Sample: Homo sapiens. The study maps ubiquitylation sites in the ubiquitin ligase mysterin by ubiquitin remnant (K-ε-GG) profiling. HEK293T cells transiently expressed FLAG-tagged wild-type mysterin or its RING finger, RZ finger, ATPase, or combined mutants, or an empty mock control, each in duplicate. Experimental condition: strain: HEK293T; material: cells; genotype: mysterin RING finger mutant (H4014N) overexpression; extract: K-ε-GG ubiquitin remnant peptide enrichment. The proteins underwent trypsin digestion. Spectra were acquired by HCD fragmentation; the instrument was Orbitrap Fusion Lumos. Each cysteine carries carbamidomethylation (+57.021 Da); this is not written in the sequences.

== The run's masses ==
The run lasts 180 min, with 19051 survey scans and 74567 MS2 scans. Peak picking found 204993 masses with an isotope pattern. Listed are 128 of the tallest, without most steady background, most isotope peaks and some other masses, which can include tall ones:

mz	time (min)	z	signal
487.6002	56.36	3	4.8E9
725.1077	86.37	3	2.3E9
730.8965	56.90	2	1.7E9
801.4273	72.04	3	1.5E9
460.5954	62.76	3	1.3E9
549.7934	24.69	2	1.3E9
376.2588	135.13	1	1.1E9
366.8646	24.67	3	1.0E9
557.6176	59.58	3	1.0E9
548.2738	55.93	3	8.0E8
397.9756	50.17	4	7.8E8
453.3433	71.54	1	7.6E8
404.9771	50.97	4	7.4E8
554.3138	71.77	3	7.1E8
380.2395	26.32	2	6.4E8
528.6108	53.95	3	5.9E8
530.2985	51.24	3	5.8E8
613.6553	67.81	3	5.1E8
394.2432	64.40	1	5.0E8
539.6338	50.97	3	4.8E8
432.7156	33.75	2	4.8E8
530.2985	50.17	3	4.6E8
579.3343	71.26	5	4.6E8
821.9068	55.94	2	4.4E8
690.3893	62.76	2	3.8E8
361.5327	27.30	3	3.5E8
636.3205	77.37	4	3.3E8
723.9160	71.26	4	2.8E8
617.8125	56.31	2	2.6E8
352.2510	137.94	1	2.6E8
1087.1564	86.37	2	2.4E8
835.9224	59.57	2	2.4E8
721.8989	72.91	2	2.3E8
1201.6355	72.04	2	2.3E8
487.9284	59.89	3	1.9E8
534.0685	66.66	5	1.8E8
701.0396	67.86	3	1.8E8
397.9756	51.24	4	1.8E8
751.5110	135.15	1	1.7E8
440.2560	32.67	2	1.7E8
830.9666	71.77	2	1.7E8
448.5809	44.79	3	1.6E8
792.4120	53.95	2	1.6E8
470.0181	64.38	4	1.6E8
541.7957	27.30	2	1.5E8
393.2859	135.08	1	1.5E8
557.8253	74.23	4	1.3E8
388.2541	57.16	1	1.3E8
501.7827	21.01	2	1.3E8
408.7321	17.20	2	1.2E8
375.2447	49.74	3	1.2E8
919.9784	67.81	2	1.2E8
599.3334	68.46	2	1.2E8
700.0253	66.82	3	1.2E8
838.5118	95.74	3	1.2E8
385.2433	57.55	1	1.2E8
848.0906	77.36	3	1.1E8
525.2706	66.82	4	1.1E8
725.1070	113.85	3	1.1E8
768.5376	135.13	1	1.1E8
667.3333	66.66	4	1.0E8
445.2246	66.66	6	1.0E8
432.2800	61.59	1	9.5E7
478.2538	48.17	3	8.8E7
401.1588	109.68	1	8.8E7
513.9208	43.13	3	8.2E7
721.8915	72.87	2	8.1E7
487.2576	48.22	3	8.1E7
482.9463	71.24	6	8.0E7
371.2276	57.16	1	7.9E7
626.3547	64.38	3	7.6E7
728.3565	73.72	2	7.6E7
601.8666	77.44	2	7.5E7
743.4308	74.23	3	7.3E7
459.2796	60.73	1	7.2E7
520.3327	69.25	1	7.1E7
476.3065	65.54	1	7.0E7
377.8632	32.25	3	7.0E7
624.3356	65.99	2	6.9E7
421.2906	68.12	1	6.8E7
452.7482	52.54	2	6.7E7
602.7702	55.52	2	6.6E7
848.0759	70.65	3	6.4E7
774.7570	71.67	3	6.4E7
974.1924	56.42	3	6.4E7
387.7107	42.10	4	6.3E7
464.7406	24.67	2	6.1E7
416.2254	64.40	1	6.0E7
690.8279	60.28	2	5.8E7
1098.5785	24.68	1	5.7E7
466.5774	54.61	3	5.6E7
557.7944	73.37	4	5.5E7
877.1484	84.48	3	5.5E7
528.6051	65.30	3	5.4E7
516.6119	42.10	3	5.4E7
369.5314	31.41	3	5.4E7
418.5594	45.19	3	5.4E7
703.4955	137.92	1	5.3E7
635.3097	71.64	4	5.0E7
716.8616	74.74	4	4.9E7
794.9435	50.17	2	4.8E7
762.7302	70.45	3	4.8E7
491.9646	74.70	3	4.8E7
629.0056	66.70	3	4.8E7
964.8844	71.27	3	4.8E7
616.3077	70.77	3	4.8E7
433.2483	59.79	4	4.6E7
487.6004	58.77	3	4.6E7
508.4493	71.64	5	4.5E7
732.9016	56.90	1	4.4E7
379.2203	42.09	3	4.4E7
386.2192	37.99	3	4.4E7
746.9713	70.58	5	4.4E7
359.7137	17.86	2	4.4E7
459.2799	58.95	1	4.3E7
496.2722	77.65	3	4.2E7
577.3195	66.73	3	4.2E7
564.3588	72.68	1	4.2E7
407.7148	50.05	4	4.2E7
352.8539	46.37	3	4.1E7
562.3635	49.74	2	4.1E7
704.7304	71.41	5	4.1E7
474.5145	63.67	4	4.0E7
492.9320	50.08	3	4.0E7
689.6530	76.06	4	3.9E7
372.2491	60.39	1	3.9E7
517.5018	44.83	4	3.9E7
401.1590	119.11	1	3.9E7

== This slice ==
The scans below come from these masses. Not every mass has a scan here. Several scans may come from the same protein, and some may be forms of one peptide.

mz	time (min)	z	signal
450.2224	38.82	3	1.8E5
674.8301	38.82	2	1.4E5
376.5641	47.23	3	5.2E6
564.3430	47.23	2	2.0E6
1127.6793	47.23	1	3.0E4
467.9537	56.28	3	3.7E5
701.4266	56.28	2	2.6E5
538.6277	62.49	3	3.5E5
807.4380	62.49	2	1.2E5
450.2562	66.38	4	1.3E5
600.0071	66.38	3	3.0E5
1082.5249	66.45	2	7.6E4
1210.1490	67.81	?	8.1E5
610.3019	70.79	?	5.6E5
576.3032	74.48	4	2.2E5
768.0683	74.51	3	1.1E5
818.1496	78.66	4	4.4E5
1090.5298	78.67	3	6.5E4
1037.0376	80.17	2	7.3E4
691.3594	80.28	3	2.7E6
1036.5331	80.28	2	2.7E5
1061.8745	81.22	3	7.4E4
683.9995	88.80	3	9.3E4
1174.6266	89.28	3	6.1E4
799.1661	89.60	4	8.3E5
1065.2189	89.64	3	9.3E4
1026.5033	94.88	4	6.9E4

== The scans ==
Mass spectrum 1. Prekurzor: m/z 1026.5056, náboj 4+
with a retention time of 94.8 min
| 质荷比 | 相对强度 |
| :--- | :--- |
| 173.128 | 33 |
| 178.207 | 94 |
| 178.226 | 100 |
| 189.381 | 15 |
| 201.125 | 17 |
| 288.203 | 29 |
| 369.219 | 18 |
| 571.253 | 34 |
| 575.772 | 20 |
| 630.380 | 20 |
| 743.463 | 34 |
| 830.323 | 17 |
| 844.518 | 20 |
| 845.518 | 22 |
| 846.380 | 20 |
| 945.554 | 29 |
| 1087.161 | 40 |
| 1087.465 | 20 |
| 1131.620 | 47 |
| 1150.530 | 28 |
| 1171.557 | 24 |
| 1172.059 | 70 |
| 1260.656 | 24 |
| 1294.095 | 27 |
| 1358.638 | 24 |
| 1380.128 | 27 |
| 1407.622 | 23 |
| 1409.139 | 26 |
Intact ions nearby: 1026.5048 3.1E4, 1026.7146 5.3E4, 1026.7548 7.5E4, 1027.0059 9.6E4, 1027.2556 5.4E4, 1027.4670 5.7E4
Putative peptide: SISVCQK[GG]ELNTLCSELHVEPFQEEGETTILQLEK
Conf.: low
Source protein: Protein regulator of cytokinesis 1 (PRC1, O43663), if the peptide is right
Peaks accounted for: 173.128 = a2 | 201.125 = b2 | 630.380 = y5 | 743.463 = y6 | 844.518 = y7 | 945.554 = y8 | 1087.161 = b27+++ | 1131.620 = y10 | 1171.557 = b19++ | 1260.656 = y11

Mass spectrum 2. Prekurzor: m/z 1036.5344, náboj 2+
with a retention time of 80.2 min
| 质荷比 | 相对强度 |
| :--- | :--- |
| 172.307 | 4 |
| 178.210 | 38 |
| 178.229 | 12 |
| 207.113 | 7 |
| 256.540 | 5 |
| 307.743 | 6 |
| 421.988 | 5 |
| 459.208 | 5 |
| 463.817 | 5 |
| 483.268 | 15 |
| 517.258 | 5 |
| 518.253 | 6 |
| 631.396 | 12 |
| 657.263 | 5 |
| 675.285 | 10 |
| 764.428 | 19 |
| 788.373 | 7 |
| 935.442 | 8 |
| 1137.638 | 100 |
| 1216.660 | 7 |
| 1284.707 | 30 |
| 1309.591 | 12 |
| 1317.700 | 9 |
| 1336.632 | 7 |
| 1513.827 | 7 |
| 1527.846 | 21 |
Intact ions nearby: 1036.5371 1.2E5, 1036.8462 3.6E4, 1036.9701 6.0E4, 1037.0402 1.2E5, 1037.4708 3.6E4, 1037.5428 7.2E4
Putative peptide: TDTLEDLFPTTK[GG]IPNPR
Conf.: fairly high
Source protein: X-ray repair cross-complementing protein 5 (XRCC5, P13010)
Peaks accounted for: 459.208 = internal DTLE | 483.268 = y4 | 675.285 = b6 | 788.373 = b7 | 935.442 = b8 | 1137.638 = y9 | 1284.707 = y10

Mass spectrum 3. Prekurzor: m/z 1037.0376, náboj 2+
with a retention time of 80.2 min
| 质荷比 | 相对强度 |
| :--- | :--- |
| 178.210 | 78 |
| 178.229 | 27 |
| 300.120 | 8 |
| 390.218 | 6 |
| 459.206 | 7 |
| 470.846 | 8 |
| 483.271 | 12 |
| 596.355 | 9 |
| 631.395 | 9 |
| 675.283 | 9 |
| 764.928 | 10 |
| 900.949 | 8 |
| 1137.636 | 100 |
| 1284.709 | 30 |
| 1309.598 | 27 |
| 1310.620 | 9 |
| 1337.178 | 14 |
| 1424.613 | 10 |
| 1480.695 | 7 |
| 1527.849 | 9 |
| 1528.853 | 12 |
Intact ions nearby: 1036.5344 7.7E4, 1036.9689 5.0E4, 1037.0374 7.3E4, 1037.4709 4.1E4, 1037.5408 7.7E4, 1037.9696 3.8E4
Putative peptide: TDTLEDLFPTTK[GG]IPNPR via the M+1 peak
Conf.: fairly high
Source protein: X-ray repair cross-complementing protein 5 (XRCC5, P13010)
Peaks accounted for: 300.120 = b3-H2O | 459.206 = internal DTLE | 483.271 = y4 | 596.355 = y5 | 675.283 = b6 | 900.949 = b15++ | 1137.636 = y9 | 1284.709 = y10

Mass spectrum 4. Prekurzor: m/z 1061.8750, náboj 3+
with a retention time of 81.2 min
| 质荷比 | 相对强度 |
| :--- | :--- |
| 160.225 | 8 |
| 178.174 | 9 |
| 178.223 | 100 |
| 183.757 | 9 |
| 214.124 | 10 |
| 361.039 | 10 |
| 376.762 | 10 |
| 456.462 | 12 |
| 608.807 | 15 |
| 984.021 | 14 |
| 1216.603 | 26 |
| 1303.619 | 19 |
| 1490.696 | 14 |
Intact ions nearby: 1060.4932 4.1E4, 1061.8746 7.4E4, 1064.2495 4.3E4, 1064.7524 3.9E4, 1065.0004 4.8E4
Putative peptide: LK[GG]LQGHQDQIFSLAWSPDGQQLATVCK via the M+1 peak
Conf.: low
Source protein: Coronin-7 (CORO7, P57737), if the peptide is right
Peaks accounted for: 608.807 = y11++ | 984.021 = b16++ | 1216.603 = y11 | 1303.619 = y12

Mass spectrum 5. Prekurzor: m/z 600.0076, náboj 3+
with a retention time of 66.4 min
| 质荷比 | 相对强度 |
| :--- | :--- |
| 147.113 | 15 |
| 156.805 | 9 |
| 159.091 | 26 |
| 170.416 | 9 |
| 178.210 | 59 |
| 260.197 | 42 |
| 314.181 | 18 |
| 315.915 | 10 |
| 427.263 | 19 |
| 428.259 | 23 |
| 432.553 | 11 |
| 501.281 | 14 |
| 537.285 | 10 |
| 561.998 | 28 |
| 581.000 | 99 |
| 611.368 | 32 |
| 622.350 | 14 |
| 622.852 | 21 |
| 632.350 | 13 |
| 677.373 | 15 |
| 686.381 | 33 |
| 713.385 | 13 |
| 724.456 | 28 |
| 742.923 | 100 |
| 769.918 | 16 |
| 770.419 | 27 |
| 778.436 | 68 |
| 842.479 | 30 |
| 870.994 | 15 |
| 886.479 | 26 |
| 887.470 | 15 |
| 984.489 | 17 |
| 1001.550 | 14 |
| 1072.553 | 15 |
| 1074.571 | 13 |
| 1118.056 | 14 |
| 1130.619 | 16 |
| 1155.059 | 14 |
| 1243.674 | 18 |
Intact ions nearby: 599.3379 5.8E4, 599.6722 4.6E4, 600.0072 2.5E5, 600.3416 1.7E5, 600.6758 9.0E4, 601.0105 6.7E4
Putative peptide: K[GG]ALQLEVDRLEELK
Conf.: high
Source protein: Protein regulator of cytokinesis 1 (PRC1, O43663)
Peaks accounted for: 147.113 = y1 | 260.197 = y2 | 314.181 = b2 | 427.263 = b3 | 501.281 = y8++ | 622.350 = y10++ | 622.852 = y10++ 13C | 632.350 = b10-NH3++ | 677.373 = y11-H2O++ | 686.381 = y11++ | 742.923 = y12++ | 769.918 = b12++ | 770.419 = b12++ 13C | 778.436 = y13++ | 1001.550 = y8 | 1130.619 = y9 | 1243.674 = y10

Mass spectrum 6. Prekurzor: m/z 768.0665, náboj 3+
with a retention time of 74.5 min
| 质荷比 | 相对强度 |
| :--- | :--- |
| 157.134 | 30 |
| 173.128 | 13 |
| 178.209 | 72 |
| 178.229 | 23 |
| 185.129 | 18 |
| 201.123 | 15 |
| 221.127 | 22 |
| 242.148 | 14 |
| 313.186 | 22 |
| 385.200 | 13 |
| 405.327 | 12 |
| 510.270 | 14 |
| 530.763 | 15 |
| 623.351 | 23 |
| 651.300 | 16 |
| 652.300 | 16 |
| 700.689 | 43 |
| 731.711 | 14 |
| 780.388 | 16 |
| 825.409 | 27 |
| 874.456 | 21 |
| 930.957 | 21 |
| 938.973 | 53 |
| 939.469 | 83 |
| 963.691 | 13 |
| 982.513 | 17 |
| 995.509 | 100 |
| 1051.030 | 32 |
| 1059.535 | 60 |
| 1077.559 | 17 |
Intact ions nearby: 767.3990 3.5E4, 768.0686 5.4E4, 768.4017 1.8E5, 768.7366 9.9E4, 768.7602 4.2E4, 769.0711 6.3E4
Putative peptide: ALQLEVDRLEELK[GG]MQNMK
Conf.: fairly high
Source protein: Protein regulator of cytokinesis 1 (PRC1, O43663)
Peaks accounted for: 157.134 = a2 | 185.129 = b2 | 242.148 = internal LQ | 313.186 = b3 | 651.300 = y5 | 874.456 = y13++ | 938.973 = y14++ | 939.469 = y14++ 13C | 995.509 = y15++ | 1051.030 = y16-NH3++ | 1059.535 = y16++

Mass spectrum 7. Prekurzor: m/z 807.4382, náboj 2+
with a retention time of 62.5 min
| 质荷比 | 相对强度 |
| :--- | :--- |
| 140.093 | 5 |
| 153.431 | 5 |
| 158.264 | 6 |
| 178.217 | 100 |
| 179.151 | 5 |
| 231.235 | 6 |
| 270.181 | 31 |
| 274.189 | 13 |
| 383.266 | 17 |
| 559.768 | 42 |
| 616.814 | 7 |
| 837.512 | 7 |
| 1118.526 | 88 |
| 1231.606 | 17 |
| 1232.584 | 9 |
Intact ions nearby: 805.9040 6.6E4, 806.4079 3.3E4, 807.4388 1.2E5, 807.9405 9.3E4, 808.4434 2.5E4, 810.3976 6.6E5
Putative peptide: GLVLLPK[GG]TECDVR
Conf.: fairly high
Source protein: Coronin-7 (CORO7, P57737)
Peaks accounted for: 270.181 = b3 | 274.189 = y2 | 383.266 = b4 | 559.768 = y8++ | 1118.526 = y8 | 1231.606 = y9

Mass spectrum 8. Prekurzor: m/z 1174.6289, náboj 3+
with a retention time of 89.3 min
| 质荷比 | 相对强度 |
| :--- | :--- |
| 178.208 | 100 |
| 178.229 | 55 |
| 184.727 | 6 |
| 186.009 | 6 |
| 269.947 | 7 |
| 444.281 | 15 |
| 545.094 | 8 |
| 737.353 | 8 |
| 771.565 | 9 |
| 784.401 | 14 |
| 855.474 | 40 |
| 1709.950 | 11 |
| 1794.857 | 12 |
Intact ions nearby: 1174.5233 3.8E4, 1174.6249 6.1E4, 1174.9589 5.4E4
Putative peptide: EPLPPIQQHIWNMLNPPAEVTTK[GG]SQIPLSK via the M+1 peak
Conf.: low
Source protein: X-ray repair cross-complementing protein 5 (XRCC5, P13010), if the peptide is right
Peaks accounted for: 444.281 = y4 | 784.401 = b13-NH3++ | 855.474 = y15++ | 1709.950 = y15

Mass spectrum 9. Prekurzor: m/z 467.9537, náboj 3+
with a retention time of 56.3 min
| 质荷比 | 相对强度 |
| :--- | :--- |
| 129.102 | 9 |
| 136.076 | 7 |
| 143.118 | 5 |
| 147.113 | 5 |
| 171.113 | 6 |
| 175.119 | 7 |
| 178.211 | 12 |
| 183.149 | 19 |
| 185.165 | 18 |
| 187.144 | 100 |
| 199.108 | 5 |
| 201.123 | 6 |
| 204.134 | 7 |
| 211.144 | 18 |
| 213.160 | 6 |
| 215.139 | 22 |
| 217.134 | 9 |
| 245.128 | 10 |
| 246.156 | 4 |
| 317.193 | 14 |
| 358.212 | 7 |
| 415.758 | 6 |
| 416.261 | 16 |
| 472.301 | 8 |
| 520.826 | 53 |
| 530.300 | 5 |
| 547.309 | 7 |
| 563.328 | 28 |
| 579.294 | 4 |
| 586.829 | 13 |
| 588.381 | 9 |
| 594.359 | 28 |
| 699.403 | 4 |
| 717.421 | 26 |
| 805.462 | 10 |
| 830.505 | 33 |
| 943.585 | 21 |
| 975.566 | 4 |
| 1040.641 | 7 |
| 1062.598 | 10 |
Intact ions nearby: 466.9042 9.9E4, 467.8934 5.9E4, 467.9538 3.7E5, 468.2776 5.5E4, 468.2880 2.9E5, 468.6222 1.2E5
Putative peptide: TLFPLIEAK[GG]KK
Conf.: medium
Runners-up: TLFPLIEAKK[GG]K (very low)
Source protein: X-ray repair cross-complementing protein 5 (XRCC5, P13010)
Peaks accounted for, taking the likeliest candidate: 129.102 = y1-H2O | 147.113 = y1 | 183.149 = internal PL-CO | 187.144 = a2 | 211.144 = internal PL | 215.139 = b2 | 217.134 = internal FP-CO | 245.128 = internal FP | 358.212 = internal LFP | 415.758 = y6++ | 472.301 = y7++ | 520.826 = y8++ | 588.381 = y4 | 594.359 = y9++ | 699.403 = y5-H2O | 717.421 = y5 | 830.505 = y6 | 943.585 = y7 | 1040.641 = y8

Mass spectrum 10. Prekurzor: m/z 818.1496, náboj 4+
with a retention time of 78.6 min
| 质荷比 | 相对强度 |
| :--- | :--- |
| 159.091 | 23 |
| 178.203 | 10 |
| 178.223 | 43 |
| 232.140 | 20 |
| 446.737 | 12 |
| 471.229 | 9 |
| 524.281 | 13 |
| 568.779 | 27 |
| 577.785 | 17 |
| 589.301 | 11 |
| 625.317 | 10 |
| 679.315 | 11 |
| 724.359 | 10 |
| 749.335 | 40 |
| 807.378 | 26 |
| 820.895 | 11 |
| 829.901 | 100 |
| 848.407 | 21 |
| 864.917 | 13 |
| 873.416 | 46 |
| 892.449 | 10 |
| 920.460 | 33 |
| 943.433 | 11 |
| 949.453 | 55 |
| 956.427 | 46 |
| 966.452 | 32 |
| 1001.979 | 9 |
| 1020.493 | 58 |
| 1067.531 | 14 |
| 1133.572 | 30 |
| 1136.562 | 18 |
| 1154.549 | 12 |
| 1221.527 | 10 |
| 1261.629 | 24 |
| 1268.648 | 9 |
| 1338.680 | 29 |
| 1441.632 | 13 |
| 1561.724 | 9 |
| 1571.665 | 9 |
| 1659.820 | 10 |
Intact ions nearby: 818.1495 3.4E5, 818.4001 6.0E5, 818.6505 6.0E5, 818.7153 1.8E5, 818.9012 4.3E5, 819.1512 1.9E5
Putative peptide: LQGHQDQIFSLAWSPDGQQLATVCK[GG]DGR
Conf.: high
Source protein: Coronin-7 (CORO7, P57737)
Peaks accounted for: 159.091 = imm(W) | 232.140 = y2 | 568.779 = b10-H2O++ | 577.785 = b10++ | 589.301 = y4 | 625.317 = b11-H2O++ | 679.315 = b6 | 749.335 = y5 | 807.378 = b7 | 820.895 = y14-H2O++ | 829.901 = y14++ | 848.407 = y6 | 864.917 = y15-NH3++ | 873.416 = y15++ | 920.460 = b8 | 949.453 = y7 | 966.452 = y16++ | 1001.979 = y17++ | 1020.493 = y8 | 1067.531 = b9 | 1133.572 = y9 | 1136.562 = b10-H2O | 1154.549 = b10 | 1261.629 = y10 | 1338.680 = b12 | 1561.724 = y13

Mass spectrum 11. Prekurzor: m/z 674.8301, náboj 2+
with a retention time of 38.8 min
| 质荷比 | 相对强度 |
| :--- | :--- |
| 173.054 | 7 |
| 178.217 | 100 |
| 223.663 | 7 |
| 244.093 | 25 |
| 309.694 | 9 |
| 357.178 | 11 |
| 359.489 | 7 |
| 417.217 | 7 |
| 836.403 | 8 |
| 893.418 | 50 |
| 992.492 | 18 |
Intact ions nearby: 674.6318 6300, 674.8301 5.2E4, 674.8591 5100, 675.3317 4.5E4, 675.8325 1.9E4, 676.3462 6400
Putative peptide: DGALVGTACK[GG]DK
Conf.: fairly high
Source protein: Coronin-7 (CORO7, P57737)
Peaks accounted for: 173.054 = b2 | 244.093 = b3 | 357.178 = b4 | 836.403 = y6 | 893.418 = y7 | 992.492 = y8

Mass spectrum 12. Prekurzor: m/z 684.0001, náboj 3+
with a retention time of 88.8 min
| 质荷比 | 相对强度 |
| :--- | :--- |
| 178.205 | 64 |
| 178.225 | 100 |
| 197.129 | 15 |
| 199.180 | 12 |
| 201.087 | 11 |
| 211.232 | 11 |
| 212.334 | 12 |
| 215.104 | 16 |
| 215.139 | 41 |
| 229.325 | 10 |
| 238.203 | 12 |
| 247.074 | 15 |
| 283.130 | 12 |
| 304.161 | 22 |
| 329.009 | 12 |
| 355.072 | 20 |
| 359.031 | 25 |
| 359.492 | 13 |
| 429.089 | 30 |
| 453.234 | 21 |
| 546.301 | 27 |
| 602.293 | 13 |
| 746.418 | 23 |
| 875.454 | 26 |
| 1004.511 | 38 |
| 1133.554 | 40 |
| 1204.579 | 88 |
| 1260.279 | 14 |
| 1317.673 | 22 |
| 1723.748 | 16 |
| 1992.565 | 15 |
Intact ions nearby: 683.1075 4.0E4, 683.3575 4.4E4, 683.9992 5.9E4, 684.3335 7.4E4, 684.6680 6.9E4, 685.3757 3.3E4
Putative peptide: ELLDMMIAEEESLK[GG]ER
Conf.: high
Source protein: Protein regulator of cytokinesis 1 (PRC1, O43663)
Peaks accounted for: 201.087 = internal AE | 215.139 = a2 | 247.074 = internal DM | 304.161 = y2 | 453.234 = b4-H2O | 546.301 = y3 | 602.293 = b5 | 746.418 = y5 | 875.454 = y6 | 1004.511 = y7 | 1133.554 = y8 | 1204.579 = y9 | 1317.673 = y10

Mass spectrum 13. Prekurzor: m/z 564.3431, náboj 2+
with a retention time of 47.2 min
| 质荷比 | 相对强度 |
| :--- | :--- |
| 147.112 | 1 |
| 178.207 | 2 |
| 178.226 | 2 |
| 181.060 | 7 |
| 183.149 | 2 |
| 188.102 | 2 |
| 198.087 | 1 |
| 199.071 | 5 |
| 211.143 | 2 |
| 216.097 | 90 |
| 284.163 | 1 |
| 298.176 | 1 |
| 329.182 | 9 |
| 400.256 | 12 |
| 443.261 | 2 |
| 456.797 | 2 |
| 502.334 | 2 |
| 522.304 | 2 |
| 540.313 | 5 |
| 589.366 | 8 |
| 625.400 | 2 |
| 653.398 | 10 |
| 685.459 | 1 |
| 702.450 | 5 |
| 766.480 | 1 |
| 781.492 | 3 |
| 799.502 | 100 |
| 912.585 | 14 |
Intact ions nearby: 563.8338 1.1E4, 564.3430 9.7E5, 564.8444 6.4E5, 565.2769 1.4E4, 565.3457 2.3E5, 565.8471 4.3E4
Putative peptide: SQIPLSK[GG]IK
Conf.: high
Source protein: X-ray repair cross-complementing protein 5 (XRCC5, P13010)
Peaks accounted for: 147.112 = y1 | 183.149 = internal IP-CO | 188.102 = a2 | 198.087 = b2-H2O | 199.071 = b2-NH3 | 211.143 = internal IP | 216.097 = b2 | 298.176 = internal PLS | 329.182 = b3 | 400.256 = y6++ | 443.261 = internal LSK[GG] | 456.797 = y7++ | 502.334 = y3 | 540.313 = internal PLSK[GG] | 589.366 = y4 | 653.398 = internal PLSK[GG]I | 702.450 = y5 | 781.492 = y6-H2O | 799.502 = y6 | 912.585 = y7

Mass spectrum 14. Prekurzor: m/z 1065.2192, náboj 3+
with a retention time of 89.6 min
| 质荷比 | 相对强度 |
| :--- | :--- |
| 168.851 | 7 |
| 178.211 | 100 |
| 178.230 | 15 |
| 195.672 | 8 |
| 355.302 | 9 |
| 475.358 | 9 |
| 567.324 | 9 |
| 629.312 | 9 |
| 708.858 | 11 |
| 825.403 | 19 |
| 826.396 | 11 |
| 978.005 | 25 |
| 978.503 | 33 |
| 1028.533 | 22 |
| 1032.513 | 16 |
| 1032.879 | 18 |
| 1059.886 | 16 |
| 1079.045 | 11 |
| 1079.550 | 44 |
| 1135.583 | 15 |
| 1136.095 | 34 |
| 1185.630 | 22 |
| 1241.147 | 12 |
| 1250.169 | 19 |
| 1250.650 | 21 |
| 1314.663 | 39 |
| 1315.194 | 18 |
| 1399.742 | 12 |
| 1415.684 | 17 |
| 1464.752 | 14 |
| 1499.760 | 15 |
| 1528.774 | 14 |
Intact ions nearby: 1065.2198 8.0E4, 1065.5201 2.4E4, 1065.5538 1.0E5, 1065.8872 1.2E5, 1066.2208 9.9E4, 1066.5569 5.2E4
Putative peptide: VPAEGLEEVLTTPETVLTGHTEK[GG]ICSLR
Conf.: fairly high
Source protein: Coronin-7 (CORO7, P57737)
Peaks accounted for: 567.324 = b6 | 629.312 = y9++ | 825.403 = b8 | 978.005 = y16++ | 978.503 = y16++ 13C | 1028.533 = y17++ | 1079.045 = y18++ | 1135.583 = y19++ | 1241.147 = y21-NH3++ | 1314.663 = y10 | 1415.684 = y11 | 1528.774 = y12

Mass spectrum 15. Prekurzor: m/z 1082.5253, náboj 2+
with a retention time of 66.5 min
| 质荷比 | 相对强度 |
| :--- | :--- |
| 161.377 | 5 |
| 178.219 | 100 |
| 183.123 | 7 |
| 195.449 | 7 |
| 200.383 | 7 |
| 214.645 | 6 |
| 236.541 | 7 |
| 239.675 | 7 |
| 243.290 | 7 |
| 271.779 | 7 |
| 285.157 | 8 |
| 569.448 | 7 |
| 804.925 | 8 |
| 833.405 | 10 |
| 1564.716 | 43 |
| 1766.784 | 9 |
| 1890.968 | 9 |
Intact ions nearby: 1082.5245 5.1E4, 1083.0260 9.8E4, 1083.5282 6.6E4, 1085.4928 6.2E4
Putative peptide: GLNLTTPGESDGFCANK[GG]LR
Conf.: low
Source protein: Coronin-7 (CORO7, P57737), if the peptide is right
Peaks accounted for: 285.157 = b3 | 1564.716 = y13 | 1766.784 = y15

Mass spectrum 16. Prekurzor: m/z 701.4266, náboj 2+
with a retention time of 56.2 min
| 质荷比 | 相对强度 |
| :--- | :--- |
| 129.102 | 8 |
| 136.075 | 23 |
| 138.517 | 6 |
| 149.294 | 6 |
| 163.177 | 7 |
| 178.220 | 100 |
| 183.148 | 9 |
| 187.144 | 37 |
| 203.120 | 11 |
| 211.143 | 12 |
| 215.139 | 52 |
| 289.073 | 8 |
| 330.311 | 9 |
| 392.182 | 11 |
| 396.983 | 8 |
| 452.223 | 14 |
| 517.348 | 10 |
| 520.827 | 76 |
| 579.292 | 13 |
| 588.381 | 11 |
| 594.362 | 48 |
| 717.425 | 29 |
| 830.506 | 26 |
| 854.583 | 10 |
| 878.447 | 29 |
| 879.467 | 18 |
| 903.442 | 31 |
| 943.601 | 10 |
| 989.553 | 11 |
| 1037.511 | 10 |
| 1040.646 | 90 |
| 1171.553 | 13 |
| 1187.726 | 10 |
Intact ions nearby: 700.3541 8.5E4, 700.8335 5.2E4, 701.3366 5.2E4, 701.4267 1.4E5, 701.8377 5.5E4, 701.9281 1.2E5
Putative peptide: TLFPLIEAKK[GG]K
Conf.: low
Runners-up: TLFPLIEAK[GG]KK (low)
Source protein: X-ray repair cross-complementing protein 5 (XRCC5, P13010)
Peaks accounted for, taking the likeliest candidate: 129.102 = y1-H2O | 183.148 = internal PL-CO | 187.144 = a2 | 211.143 = internal PL | 215.139 = b2 | 517.348 = y3 | 520.827 = y8++ | 588.381 = y4 | 594.362 = y9++ | 717.425 = y5 | 830.506 = y6 | 943.601 = y7 | 1040.646 = y8 | 1187.726 = y9

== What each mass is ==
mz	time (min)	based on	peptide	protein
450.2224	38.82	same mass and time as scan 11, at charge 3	DGALVGTACK[GG]DK	CORO7
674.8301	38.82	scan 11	DGALVGTACK[GG]DK	CORO7
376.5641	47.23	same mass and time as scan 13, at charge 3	SQIPLSK[GG]IK	XRCC5
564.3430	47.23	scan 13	SQIPLSK[GG]IK	XRCC5
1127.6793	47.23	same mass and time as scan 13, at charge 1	SQIPLSK[GG]IK	XRCC5
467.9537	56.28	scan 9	TLFPLIEAK[GG]KK (site uncertain)	XRCC5
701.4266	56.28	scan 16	TLFPLIEAKK[GG]K (site uncertain)	XRCC5
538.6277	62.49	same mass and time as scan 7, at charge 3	GLVLLPK[GG]TECDVR	CORO7
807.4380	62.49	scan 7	GLVLLPK[GG]TECDVR	CORO7
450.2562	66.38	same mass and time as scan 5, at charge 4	K[GG]ALQLEVDRLEELK	PRC1
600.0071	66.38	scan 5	K[GG]ALQLEVDRLEELK	PRC1
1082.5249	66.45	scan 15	GLNLTTPGESDGFCANK[GG]LR (uncertain)	CORO7, if the peptide is right
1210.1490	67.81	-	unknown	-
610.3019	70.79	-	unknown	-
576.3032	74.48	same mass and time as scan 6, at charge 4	ALQLEVDRLEELK[GG]MQNMK	PRC1
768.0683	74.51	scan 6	ALQLEVDRLEELK[GG]MQNMK	PRC1
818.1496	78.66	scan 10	LQGHQDQIFSLAWSPDGQQLATVCK[GG]DGR	CORO7
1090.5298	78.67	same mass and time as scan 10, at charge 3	LQGHQDQIFSLAWSPDGQQLATVCK[GG]DGR	CORO7
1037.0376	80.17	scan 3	TDTLEDLFPTTK[GG]IPNPR via the M+1 peak	XRCC5
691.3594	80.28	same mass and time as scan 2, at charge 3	TDTLEDLFPTTK[GG]IPNPR	XRCC5
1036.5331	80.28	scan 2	TDTLEDLFPTTK[GG]IPNPR	XRCC5
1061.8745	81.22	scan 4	LK[GG]LQGHQDQIFSLAWSPDGQQLATVCK via the M+1 peak (uncertain)	CORO7, if the peptide is right
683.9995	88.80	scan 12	ELLDMMIAEEESLK[GG]ER	PRC1
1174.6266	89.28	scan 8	EPLPPIQQHIWNMLNPPAEVTTK[GG]SQIPLSK via the M+1 peak (uncertain)	XRCC5, if the peptide is right
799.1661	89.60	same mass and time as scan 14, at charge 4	VPAEGLEEVLTTPETVLTGHTEK[GG]ICSLR	CORO7
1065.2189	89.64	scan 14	VPAEGLEEVLTTPETVLTGHTEK[GG]ICSLR	CORO7
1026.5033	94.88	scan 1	SISVCQK[GG]ELNTLCSELHVEPFQEEGETTILQLEK (uncertain)	PRC1, if the peptide is right

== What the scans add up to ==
- Scans 2, 3, 9, 13 and 16: 3 peptides of X-ray repair cross-complementing protein 5 (XRCC5, P13010). These scans cover residues 470-486 and 526-545 of its 732 residues. Scan 8 may belong here too.
- Scans 5, 6 and 12: 3 peptides of Protein regulator of cytokinesis 1 (PRC1, O43663). These scans cover residues 49-64 and 273-291 of its 620 residues. Scan 1 may belong here too.
- Scans 7, 10, 11 and 14: 4 peptides of Coronin-7 (CORO7, P57737). These scans cover residues 179-190, 574-601, 633-660 and 781-793 of its 925 residues. Scans 4 and 15 may belong here too.